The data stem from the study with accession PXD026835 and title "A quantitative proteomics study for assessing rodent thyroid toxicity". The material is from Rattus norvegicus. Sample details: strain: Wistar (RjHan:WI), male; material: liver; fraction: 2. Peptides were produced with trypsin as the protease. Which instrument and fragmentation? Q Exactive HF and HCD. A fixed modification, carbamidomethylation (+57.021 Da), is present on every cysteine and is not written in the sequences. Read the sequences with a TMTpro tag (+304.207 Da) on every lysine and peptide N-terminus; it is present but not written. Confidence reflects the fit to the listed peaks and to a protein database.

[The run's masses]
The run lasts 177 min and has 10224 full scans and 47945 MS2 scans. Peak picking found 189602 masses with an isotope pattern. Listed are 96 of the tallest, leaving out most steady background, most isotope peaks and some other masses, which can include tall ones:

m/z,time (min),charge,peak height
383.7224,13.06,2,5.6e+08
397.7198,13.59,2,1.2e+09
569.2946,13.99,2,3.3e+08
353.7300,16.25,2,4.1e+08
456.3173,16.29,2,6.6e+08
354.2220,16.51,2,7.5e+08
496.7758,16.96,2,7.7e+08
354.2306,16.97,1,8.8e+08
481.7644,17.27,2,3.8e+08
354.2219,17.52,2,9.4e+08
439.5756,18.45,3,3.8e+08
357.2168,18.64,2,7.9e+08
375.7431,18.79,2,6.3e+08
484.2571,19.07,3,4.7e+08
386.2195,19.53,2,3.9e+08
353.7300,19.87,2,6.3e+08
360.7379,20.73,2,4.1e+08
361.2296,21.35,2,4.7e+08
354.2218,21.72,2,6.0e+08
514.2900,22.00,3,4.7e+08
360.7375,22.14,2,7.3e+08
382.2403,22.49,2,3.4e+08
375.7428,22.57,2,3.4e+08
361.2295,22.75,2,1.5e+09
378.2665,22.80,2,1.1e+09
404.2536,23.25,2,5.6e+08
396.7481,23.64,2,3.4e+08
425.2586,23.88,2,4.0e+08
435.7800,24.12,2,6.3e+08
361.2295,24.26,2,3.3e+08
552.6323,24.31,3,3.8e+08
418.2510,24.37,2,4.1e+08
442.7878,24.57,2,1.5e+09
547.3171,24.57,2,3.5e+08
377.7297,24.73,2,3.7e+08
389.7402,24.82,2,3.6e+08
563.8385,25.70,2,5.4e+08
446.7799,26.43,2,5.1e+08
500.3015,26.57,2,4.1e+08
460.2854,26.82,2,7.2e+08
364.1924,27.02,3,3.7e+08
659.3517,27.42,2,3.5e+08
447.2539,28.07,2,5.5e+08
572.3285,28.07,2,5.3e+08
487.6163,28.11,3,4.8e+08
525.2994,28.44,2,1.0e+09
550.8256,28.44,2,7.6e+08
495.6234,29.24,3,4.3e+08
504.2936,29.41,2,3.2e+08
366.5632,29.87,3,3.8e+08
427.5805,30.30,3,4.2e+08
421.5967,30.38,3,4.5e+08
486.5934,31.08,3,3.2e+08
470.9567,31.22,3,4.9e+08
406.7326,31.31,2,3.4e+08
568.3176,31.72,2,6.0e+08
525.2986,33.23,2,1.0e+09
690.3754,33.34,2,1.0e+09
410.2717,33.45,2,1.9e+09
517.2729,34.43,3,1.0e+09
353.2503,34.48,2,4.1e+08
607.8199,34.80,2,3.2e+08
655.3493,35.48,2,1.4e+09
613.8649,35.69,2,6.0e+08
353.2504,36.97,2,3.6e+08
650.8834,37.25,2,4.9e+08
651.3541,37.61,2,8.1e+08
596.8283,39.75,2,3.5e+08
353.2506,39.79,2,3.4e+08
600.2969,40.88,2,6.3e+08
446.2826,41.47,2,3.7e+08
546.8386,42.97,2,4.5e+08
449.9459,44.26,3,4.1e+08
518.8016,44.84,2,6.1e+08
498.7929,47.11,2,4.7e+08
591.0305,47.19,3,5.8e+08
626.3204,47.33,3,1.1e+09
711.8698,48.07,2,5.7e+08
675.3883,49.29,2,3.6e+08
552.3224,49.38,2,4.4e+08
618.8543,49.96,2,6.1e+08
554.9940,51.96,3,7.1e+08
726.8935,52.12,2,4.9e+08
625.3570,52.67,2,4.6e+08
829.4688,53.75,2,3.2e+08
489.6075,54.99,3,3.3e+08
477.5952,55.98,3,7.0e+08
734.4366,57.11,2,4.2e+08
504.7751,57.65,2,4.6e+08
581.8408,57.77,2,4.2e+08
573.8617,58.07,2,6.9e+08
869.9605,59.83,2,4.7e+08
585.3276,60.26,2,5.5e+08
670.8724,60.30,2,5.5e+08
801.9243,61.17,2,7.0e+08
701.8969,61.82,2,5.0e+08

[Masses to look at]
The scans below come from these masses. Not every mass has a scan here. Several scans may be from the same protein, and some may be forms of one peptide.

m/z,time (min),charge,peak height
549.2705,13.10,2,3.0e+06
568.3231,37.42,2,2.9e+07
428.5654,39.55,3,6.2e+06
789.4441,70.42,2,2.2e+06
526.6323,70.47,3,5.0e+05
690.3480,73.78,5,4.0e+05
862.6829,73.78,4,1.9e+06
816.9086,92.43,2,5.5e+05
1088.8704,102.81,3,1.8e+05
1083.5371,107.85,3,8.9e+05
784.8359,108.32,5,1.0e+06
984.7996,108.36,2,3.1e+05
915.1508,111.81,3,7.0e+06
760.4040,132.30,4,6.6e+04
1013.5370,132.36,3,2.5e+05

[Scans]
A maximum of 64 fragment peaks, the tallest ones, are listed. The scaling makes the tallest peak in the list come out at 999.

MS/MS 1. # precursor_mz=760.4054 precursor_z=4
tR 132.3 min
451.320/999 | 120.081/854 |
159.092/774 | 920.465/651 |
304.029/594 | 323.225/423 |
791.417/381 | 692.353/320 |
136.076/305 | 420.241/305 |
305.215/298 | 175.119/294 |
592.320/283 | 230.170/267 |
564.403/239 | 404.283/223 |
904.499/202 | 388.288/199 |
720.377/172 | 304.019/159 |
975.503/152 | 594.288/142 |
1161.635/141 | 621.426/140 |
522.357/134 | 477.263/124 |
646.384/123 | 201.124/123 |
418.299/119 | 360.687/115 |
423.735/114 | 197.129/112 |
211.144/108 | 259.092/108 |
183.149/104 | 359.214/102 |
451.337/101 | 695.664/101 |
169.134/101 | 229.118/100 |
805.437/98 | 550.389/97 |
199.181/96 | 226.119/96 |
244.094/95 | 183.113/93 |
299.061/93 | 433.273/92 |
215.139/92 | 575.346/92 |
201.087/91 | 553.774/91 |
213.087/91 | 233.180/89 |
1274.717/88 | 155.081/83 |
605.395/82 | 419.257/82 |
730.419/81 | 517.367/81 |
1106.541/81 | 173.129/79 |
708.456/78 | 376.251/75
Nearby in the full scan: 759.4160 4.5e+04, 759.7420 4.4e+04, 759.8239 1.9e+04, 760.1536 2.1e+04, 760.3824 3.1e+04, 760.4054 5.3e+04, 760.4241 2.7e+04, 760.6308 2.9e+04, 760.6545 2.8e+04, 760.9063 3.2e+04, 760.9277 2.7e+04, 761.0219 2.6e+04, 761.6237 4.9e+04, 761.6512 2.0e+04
Peak assignments:
mz,ion
175.119,y1 +R
592.320,y5
720.377,y6 +Q
791.417,y7 +A
904.499,y8 +L
1161.635,y11 +GSL
1274.717,y12 +L
420.241,b1 +N[Deamidated]
477.263,b2 +G
692.353,b4 +TN
805.437,b5 +L
920.465,b6 +D
1106.541,b7 +W
120.081,F immonium
159.092,W immonium
305.215,cleaved tag
Sequences that fit: {"N[Deamidated]GTNLDWATAETLALGSLLAQGFNVR isolated at M+1": "90%"}
From: 2-oxoadipate dehydrogenase complex component E1 (Dhtkd1, Q4KLP0)

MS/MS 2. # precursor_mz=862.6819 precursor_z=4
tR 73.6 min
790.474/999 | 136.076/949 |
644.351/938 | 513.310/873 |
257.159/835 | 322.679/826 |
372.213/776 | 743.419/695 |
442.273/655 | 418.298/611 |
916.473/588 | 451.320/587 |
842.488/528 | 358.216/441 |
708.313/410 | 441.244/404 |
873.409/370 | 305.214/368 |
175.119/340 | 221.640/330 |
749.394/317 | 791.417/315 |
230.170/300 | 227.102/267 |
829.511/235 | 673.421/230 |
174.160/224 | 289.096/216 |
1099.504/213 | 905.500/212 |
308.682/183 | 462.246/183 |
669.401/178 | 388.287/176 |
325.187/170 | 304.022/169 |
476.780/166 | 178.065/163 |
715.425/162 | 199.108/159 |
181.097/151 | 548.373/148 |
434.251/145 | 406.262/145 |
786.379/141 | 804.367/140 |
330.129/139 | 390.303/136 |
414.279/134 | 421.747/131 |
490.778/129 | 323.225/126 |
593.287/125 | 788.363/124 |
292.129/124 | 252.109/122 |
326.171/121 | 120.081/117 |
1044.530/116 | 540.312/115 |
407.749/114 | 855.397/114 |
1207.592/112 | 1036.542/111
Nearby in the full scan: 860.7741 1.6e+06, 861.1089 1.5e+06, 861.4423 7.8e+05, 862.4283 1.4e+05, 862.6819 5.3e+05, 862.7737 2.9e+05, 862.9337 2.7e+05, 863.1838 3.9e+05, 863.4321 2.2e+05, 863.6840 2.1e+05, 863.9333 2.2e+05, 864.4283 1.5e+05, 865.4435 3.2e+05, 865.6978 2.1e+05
Peak assignments:
mz,ion
451.320,y1 +K
790.474,y4 +PNQ
905.500,y5 +D
1036.542,y6 +M
749.394,y10++
442.273,b1 +H
221.640,b1++
513.310,b2 +A
257.159,b2++
644.351,b3 +M
322.679,b3++
743.419,b4 +V
372.213,b4++
842.488,b5 +V
421.747,b5++
788.363,b11++
414.279,a1
715.425,a4
252.109,internal NH
289.096,internal CQ
325.187,internal PLN
330.129,internal DDV
462.246,internal PLNH
593.287,internal PLNHM
708.313,internal PLNHMD
136.076,Y immonium
305.214,cleaved tag
Sequences that fit: {"HAMVVCQNTDDVYIPLNHMDPNQK": "90%"}
From: 2-oxoadipate dehydrogenase complex component E1 (Dhtkd1, Q4KLP0)

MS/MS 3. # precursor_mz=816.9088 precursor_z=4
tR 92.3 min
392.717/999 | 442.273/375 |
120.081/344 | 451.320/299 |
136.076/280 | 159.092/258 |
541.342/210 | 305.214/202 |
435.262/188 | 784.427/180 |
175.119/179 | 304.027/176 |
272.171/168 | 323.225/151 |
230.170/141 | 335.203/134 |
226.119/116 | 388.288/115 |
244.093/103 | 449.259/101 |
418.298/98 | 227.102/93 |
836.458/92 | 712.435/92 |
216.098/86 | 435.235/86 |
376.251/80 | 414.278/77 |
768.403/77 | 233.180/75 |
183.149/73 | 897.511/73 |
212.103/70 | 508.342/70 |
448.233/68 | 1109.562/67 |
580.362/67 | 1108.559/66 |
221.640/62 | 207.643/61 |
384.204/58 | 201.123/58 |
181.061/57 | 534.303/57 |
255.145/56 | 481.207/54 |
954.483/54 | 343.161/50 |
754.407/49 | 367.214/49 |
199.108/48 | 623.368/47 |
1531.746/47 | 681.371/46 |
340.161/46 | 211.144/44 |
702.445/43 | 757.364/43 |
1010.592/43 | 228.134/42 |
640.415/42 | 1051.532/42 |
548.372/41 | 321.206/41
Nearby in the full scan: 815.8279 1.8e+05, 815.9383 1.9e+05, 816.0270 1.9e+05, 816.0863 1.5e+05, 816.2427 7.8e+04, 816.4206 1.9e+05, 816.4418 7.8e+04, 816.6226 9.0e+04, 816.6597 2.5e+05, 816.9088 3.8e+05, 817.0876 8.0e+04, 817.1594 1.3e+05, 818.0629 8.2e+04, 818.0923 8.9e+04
Peak assignments:
mz,ion
175.119,y1 +R
272.171,y2 +P
435.235,y3 +Y
534.303,y4 +V
681.371,y5 +F
768.403,y6 +S
954.483,y7 +W
1051.532,y8 +P
1108.559,y9 +G
442.273,b1 +H
221.640,b1++
541.342,b2 +V
335.203,b3++ +Q
784.427,b4 +D
392.717,b4++
897.511,b5 +I
449.259,b5++
1010.592,b6 +I
255.145,y2-NH3
384.204,b4-NH3++
414.278,a1
199.108,internal EP-CO
216.098,internal SQ
226.119,internal PQ
227.102,internal EP
228.134,internal VQ
244.093,internal QD
340.161,internal PQN
343.161,internal VQD
120.081,F immonium
136.076,Y immonium
159.092,W immonium
305.214,cleaved tag
1109.562,y9 M+1
Sequences that fit: {"HVQDIIWSQEEPQNM[Oxidation]GPWSFVYPR isolated at M+1": "85%"}
From: 2-oxoadipate dehydrogenase complex component E1 (Dhtkd1, Q4KLP0)

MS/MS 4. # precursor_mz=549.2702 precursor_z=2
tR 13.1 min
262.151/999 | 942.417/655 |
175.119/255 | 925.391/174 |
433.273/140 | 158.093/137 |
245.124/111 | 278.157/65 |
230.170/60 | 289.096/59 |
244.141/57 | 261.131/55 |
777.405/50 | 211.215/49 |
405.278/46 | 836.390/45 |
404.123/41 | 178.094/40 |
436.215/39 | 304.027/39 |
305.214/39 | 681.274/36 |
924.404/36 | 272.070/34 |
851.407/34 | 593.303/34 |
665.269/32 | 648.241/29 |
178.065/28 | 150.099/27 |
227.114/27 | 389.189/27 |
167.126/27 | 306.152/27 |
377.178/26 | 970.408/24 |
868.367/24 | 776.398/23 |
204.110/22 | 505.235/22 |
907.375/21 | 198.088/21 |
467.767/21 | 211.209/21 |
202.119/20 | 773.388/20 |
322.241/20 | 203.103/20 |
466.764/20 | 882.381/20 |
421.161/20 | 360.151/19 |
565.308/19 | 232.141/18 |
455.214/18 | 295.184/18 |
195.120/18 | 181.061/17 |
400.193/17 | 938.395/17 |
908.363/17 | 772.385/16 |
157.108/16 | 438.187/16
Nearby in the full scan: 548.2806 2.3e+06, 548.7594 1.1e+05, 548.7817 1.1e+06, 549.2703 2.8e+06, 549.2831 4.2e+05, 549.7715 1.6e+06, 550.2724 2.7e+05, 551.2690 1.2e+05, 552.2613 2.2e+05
Peak assignments:
mz,ion
175.119,y1 +R
262.151,y2 +S
377.178,y3 +D
505.235,y4 +Q
665.269,y5 +C
433.273,b2 +AG
593.303,b3 +C
836.390,b5 +QD
157.108,y1-H2O
158.093,y1-NH3
244.141,y2-H2O
245.124,y2-NH3
360.151,y3-NH3
648.241,y5-NH3
405.278,a2
565.308,a3
289.096,internal CQ
404.123,internal CQD
305.214,cleaved tag
Sequences that fit: {"AGCQDSR": "98%"}
From: Solute carrier family 25 member 25 (Slc25a25, A0A8I6AFK8)

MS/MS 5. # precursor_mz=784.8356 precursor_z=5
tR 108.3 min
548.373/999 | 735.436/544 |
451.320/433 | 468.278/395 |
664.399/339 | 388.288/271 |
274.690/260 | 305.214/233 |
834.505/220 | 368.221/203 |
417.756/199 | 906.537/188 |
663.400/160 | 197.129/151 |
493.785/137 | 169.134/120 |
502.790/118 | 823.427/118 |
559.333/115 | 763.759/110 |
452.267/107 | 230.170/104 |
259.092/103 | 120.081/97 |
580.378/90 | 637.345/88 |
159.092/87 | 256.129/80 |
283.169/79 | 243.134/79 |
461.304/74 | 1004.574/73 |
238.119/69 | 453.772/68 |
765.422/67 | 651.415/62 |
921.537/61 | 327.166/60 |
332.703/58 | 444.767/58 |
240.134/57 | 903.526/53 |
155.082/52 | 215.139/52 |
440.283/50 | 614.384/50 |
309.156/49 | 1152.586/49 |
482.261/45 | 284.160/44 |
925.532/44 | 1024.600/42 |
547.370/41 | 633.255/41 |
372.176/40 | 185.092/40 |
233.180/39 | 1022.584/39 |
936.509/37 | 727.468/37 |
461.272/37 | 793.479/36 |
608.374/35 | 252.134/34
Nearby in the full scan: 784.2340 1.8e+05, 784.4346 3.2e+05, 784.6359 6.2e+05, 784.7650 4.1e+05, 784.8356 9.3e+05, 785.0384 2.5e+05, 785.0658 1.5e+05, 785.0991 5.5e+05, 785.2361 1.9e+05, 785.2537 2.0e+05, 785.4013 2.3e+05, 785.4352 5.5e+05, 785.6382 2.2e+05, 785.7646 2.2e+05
Peak assignments:
mz,ion
451.320,y1 +K
548.373,y2 +P
274.690,y2++
663.400,y3 +D
468.278,b1 +Y
664.399,b3 +PV
735.436,b4 +A
834.505,b5 +V
921.537,b6 +S
1022.584,b7 +T
903.526,b6-H2O
1004.574,b7-H2O
440.283,a1
155.082,internal PG
169.134,internal PV-CO
197.129,internal PV
215.139,internal TL
238.119,internal PGT-H2O
243.134,internal LE
256.129,internal PGT
259.092,internal EE
327.166,internal APGT
372.176,internal LEE
482.261,internal PVIGD
580.378,internal FK
651.415,internal AFK
906.537,internal PGTAFK
120.081,F immonium
305.214,cleaved tag
Sequences that fit: {"YPVAVSTLEEMAPGTAFKPVIGDSSVDPK isolated at M+2": "90%"}
From: 2-oxoadipate dehydrogenase complex component E1 (Dhtkd1, Q4KLP0)

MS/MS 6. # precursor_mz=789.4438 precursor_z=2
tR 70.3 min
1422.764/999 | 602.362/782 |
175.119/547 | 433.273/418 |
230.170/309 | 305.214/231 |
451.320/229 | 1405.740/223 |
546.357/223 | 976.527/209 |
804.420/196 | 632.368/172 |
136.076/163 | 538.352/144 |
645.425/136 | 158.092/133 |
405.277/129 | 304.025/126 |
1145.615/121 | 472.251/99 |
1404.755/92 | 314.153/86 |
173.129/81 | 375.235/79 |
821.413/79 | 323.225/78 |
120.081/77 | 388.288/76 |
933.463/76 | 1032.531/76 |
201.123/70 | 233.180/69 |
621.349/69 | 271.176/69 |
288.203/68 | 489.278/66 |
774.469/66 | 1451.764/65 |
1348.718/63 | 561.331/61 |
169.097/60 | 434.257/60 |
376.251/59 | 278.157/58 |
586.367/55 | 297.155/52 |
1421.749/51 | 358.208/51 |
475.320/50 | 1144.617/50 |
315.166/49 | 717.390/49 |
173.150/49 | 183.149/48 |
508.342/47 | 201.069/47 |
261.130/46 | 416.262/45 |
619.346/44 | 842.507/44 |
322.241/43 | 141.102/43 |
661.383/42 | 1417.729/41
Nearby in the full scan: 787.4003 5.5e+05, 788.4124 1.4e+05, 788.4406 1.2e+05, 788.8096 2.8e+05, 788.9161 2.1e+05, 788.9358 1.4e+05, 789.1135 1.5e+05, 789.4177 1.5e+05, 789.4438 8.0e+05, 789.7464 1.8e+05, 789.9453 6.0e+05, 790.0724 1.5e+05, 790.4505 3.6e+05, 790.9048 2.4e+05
Peak assignments:
mz,ion
175.119,y1 +R
288.203,y2 +L
375.235,y3 +S
489.278,y4 +N
602.362,y5 +I
717.390,y6 +D
804.420,y7 +S
933.463,y8 +E
1032.531,y9 +V
1145.615,y10 +L
433.273,b1 +Q
546.357,b2 +L
645.425,b3 +V
774.469,b4 +E
976.527,b6 +SD
158.092,y1-NH3
271.176,y2-NH3
358.208,y3-NH3
472.251,y4-NH3
405.277,a1
173.129,internal SL-CO
201.123,internal SL
297.155,internal INS-H2O
315.166,internal INS
305.214,cleaved tag
Sequences that fit: {"QLVESDINSLR": "99%"}

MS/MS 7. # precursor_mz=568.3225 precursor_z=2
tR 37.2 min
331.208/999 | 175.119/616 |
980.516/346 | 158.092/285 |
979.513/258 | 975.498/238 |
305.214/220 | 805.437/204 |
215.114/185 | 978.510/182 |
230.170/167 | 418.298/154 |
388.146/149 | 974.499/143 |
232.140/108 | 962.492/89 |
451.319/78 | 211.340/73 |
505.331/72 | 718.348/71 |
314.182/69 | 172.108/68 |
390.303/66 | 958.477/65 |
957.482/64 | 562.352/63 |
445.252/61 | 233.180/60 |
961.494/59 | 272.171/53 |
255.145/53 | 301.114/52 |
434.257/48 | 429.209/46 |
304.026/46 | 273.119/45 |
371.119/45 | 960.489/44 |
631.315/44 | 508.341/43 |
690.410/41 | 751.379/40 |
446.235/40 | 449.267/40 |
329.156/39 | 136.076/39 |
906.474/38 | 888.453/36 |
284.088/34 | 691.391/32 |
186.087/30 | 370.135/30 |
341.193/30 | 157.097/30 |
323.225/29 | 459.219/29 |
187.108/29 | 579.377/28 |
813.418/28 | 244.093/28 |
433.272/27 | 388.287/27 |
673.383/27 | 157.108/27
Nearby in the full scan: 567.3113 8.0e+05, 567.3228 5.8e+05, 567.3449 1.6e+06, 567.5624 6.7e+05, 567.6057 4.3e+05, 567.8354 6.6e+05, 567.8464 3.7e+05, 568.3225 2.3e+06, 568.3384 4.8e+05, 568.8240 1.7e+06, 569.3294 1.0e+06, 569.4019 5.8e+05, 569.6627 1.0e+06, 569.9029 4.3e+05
Peak assignments:
mz,ion
175.119,y1 +R
232.140,y2 +G
331.208,y3 +V
446.235,y4 +D
631.315,y6 +GQ
718.348,y7 +S
418.298,b1 +L
505.331,b2 +S
562.352,b3 +G
690.410,b4 +Q
805.437,b5 +D
157.108,y1-H2O
158.092,y1-NH3
215.114,y2-NH3
314.182,y3-NH3
429.209,y4-NH3
673.383,b4-NH3
390.303,a1
157.097,internal VG
186.087,internal GQ
244.093,internal QD
273.119,internal SGQ
301.114,internal GQD
388.146,internal SGQD
305.214,cleaved tag
Sequences that fit: {"LSGQDVGR": "99%"}
From: 2-oxoadipate dehydrogenase complex component E1 (Dhtkd1, Q4KLP0)

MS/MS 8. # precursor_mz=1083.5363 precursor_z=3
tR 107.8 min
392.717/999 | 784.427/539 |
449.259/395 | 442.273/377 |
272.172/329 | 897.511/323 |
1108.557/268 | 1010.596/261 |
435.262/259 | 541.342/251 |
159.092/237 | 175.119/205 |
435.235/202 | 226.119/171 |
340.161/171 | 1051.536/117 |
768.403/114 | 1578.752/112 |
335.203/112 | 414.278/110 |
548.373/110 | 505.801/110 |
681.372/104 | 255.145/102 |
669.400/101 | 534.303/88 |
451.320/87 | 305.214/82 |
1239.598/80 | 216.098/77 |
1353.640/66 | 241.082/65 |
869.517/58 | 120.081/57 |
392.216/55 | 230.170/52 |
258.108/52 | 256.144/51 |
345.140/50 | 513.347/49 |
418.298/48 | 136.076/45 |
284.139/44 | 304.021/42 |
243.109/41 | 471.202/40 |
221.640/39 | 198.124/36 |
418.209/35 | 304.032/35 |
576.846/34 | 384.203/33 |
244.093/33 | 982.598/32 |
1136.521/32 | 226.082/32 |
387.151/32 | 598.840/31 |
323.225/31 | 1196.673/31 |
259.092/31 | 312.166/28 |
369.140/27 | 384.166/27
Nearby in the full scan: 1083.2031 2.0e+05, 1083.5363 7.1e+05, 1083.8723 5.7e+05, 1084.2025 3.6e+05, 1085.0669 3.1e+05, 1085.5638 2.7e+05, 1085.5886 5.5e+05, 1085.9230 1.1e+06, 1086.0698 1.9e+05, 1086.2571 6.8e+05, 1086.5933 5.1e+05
Peak assignments:
mz,ion
175.119,y1 +R
272.172,y2 +P
435.235,y3 +Y
534.303,y4 +V
681.372,y5 +F
768.403,y6 +S
1051.536,y8 +PW
1108.557,y9 +G
1239.598,y10 +M
1353.640,y11 +N
1578.752,y13 +PQ
442.273,b1 +H
221.640,b1++
541.342,b2 +V
669.400,b3 +Q
335.203,b3++
784.427,b4 +D
392.717,b4++
897.511,b5 +I
449.259,b5++
1010.596,b6 +I
505.801,b6++
1196.673,b7 +W
598.840,b7++
255.145,y2-NH3
418.209,y3-NH3
384.203,b4-NH3++
414.278,a1
513.347,a2
869.517,a5
982.598,a6
198.124,internal PQ-CO
216.098,internal SQ
226.119,internal PQ
241.082,internal EE-H2O
243.109,internal QN
244.093,internal QD
256.144,internal PW-CO
258.108,internal QE
259.092,internal EE
284.139,internal PW
340.161,internal PQN
345.140,internal SQE
369.140,internal QEE-H2O
387.151,internal QEE
471.202,internal PQNM
120.081,F immonium
136.076,Y immonium
159.092,W immonium
305.214,cleaved tag
Sequences that fit: {"HVQDIIWSQEEPQNMGPWSFVYPR isolated at M+1": "98%"}
From: 2-oxoadipate dehydrogenase complex component E1 (Dhtkd1, Q4KLP0)

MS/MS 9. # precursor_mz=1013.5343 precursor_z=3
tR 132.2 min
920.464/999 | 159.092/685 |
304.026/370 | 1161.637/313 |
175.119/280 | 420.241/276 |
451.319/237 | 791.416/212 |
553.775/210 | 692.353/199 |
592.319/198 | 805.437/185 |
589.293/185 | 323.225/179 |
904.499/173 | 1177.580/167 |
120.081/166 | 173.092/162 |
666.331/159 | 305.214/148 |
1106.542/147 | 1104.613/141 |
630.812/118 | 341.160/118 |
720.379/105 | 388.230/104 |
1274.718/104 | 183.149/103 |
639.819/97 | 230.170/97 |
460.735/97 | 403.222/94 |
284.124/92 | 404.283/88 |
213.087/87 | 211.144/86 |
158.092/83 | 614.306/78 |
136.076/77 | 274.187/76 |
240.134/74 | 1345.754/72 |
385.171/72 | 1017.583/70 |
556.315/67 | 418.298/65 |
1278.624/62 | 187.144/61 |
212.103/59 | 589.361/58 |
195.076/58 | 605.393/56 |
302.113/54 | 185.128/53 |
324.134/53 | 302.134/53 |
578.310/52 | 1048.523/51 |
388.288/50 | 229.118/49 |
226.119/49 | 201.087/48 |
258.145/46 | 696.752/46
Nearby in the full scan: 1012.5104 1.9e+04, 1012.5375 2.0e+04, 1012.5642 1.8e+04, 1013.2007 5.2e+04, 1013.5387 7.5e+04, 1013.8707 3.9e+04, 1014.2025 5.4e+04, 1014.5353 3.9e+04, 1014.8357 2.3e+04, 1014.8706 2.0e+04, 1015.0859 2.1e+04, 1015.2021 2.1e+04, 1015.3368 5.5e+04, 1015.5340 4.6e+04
Peak assignments:
mz,ion
175.119,y1 +R
274.187,y2 +V
388.230,y3 +N
592.319,y5 +GF
720.379,y6 +Q
791.416,y7 +A
904.499,y8 +L
1017.583,y9 +L
1104.613,y10 +S
1161.637,y11 +G
1274.718,y12 +L
1345.754,y13 +A
420.241,b1 +N[Deamidated]
578.310,b3 +GT
692.353,b4 +N
805.437,b5 +L
920.464,b6 +D
1106.542,b7 +W
1177.580,b8 +A
1278.624,b9 +T
158.092,y1-NH3
173.092,internal AT
185.128,internal LA
201.087,internal AE
229.118,internal LD
240.134,internal LGS-H2O
258.145,internal LGS
284.124,internal TAE-H2O
302.113,internal DW
302.134,internal TAE
120.081,F immonium
159.092,W immonium
305.214,cleaved tag
Sequences that fit: {"N[Deamidated]GTNLDWATAETLALGSLLAQGFNVR isolated at M+1": "90%"}
From: 2-oxoadipate dehydrogenase complex component E1 (Dhtkd1, Q4KLP0)

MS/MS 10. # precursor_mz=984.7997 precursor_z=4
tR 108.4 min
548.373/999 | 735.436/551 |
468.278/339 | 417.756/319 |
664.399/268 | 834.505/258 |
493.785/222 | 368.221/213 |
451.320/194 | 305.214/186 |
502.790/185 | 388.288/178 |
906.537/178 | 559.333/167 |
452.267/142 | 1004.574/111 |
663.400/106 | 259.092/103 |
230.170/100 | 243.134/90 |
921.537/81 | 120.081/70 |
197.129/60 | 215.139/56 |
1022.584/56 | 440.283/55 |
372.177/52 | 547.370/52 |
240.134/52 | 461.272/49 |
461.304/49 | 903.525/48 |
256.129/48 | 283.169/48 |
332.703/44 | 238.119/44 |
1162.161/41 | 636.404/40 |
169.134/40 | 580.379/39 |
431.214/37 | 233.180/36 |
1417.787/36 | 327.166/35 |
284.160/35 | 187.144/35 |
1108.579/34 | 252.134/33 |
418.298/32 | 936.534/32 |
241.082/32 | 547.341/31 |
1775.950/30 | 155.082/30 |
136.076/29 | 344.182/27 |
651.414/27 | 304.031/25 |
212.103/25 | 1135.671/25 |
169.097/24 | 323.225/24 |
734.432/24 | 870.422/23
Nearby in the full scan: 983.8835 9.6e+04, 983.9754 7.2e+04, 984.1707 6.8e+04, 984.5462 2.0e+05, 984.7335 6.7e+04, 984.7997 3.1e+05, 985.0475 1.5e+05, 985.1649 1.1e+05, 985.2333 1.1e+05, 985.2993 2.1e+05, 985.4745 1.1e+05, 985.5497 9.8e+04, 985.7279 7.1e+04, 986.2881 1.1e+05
Peak assignments:
mz,ion
451.320,y1 +K
548.373,y2 +P
663.400,y3 +D
936.534,y6 +SSV
1108.579,y8 +GD
1417.787,y11 +PVI
1162.161,y17++
468.278,b1 +Y
664.399,b3 +PV
735.436,b4 +A
834.505,b5 +V
921.537,b6 +S
1022.584,b7 +T
1135.671,b8 +L
903.525,b6-H2O
1004.574,b7-H2O
440.283,a1
636.404,a3
155.082,internal PG
169.097,internal AP
169.134,internal PV-CO
187.144,internal TL-CO
197.129,internal PV
215.139,internal TL
238.119,internal PGT-H2O
241.082,internal EE-H2O
243.134,internal LE
256.129,internal PGT
259.092,internal EE
327.166,internal APGT
344.182,internal TLE
372.177,internal LEE
431.214,internal STLE
580.379,internal FK
651.414,internal AFK
906.537,internal PGTAFK
120.081,F immonium
136.076,Y immonium
305.214,cleaved tag
Sequences that fit: {"YPVAVSTLEEM[Oxidation]APGTAFKPVIGDSSVDPK isolated at M+2": "90%"}
From: 2-oxoadipate dehydrogenase complex component E1 (Dhtkd1, Q4KLP0)

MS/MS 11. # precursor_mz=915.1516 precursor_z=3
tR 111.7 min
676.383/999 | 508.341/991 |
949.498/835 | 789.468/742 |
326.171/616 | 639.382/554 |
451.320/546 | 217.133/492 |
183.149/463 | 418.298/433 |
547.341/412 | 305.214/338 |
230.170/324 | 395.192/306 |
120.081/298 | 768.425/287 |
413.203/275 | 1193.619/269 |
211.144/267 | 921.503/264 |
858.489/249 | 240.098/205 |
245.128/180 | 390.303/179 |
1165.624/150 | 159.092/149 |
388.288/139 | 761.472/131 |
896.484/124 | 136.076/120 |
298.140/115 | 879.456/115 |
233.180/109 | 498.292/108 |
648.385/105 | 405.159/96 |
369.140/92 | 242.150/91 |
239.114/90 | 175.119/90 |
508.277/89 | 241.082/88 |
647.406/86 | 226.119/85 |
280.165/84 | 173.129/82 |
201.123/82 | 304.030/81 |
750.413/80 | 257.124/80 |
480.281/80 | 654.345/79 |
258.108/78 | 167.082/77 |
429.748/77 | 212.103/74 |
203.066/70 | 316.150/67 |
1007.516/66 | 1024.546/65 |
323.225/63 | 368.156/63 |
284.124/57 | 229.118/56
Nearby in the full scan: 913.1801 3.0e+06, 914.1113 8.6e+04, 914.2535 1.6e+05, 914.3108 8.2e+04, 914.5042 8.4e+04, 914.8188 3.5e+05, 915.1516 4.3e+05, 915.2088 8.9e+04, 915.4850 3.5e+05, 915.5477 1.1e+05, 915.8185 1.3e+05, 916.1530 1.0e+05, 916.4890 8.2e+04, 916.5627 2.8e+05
Peak assignments:
mz,ion
451.320,y1 +K
508.341,y2 +G
639.382,y3 +M
768.425,y4 +E
896.484,y5 +Q
1024.546,y6 +Q
418.298,b1 +L
547.341,b2 +E
676.383,b3 +E
789.468,b4 +L
949.498,b5 +C
1193.619,b7 +PF
750.413,y4-H2O
879.456,y5-NH3
1007.516,y6-NH3
390.303,a1
648.385,a3
761.472,a4
921.503,a5
1165.624,a7
173.129,internal SL-CO
183.149,internal PL-CO
201.123,internal SL
203.066,internal DS
211.144,internal PL
217.133,internal PF-CO
229.118,internal LD
240.098,internal QE-H2O
242.150,internal LQ
245.128,internal PF
257.124,internal QQ
258.108,internal QE
298.140,internal LDS-H2O
316.150,internal LDS
326.171,internal PLD
405.159,internal CPF
413.203,internal PLDS
654.345,internal PLDSLQ
120.081,F immonium
305.214,cleaved tag
Sequences that fit: {"LEELCPFPLDSLQQEMGK isolated at M+1": "99%"}
From: 2-oxoadipate dehydrogenase complex component E1 (Dhtkd1, Q4KLP0)

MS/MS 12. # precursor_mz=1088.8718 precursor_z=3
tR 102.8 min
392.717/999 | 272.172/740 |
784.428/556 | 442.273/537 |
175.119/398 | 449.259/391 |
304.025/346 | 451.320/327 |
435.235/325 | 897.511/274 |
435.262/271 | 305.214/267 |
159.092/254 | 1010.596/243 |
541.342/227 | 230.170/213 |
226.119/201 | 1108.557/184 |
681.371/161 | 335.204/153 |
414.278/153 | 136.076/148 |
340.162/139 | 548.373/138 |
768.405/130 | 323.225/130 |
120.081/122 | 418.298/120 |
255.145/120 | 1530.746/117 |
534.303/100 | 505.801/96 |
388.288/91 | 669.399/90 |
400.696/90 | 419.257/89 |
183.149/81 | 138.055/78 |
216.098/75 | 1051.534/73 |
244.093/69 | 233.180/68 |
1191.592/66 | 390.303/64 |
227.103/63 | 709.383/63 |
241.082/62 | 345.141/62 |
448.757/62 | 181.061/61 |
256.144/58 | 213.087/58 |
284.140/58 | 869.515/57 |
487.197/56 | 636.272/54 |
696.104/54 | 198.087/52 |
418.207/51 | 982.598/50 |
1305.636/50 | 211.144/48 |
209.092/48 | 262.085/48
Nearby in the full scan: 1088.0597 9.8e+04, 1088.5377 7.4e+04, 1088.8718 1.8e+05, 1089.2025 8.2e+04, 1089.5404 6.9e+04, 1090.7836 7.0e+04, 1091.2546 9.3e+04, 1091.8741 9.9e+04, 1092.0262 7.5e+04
Peak assignments:
mz,ion
175.119,y1 +R
272.172,y2 +P
435.235,y3 +Y
534.303,y4 +V
681.371,y5 +F
768.405,y6 +S
1051.534,y8 +PW
1108.557,y9 +G
442.273,b1 +H
541.342,b2 +V
669.399,b3 +Q
335.204,b3++
784.428,b4 +D
392.717,b4++
897.511,b5 +I
449.259,b5++
1010.596,b6 +I
505.801,b6++
255.145,y2-NH3
418.207,y3-NH3
1191.592,y10-CH4SO
1305.636,y11-CH4SO
1530.746,y13-CH4SO
414.278,a1
869.515,a5
982.598,a6
198.087,internal SQ-H2O
209.092,internal EP-H2O
216.098,internal SQ
226.119,internal PQ
227.103,internal EP
244.093,internal QD
256.144,internal PW-CO
262.085,internal NM[Oxidation]
284.140,internal PW
340.162,internal PQN
345.141,internal SQE
487.197,internal PQNM[Oxidation]
120.081,F immonium
136.076,Y immonium
159.092,W immonium
305.214,cleaved tag
Sequences that fit: {"HVQDIIWSQEEPQNM[Oxidation]GPWSFVYPR isolated at M+1": "95%"}
From: 2-oxoadipate dehydrogenase complex component E1 (Dhtkd1, Q4KLP0)

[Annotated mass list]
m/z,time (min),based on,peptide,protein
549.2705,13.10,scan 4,AGCQDSR,Slc25a25
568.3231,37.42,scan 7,LSGQDVGR,Dhtkd1
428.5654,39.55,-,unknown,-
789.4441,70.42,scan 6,QLVESDINSLR,-
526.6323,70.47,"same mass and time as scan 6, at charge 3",QLVESDINSLR,-
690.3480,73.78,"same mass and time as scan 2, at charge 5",HAMVVCQNTDDVYIPLNHMDPNQK,Dhtkd1
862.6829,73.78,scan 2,HAMVVCQNTDDVYIPLNHMDPNQK,Dhtkd1
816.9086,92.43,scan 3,HVQDIIWSQEEPQNM[Oxidation]GPWSFVYPR isolated at M+1,Dhtkd1
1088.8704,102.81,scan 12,HVQDIIWSQEEPQNM[Oxidation]GPWSFVYPR isolated at M+1,Dhtkd1
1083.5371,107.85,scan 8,HVQDIIWSQEEPQNMGPWSFVYPR isolated at M+1,Dhtkd1
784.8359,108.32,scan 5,YPVAVSTLEEMAPGTAFKPVIGDSSVDPK isolated at M+2,Dhtkd1
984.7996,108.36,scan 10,YPVAVSTLEEM[Oxidation]APGTAFKPVIGDSSVDPK isolated at M+2,Dhtkd1
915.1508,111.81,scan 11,LEELCPFPLDSLQQEMGK isolated at M+1,Dhtkd1
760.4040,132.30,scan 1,N[Deamidated]GTNLDWATAETLALGSLLAQGFNVR isolated at M+1,Dhtkd1
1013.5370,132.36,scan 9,N[Deamidated]GTNLDWATAETLALGSLLAQGFNVR isolated at M+1,Dhtkd1

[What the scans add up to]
- Scans 1, 2, 3, 5, 7, 8, 9, 10, 11 and 12: 6 peptides of 2-oxoadipate dehydrogenase complex component E1 (Dhtkd1, Q4KLP0). These scans cover residues 565-598, 605-628, 772-800, 835-852 and 855-878 of its 920 residues.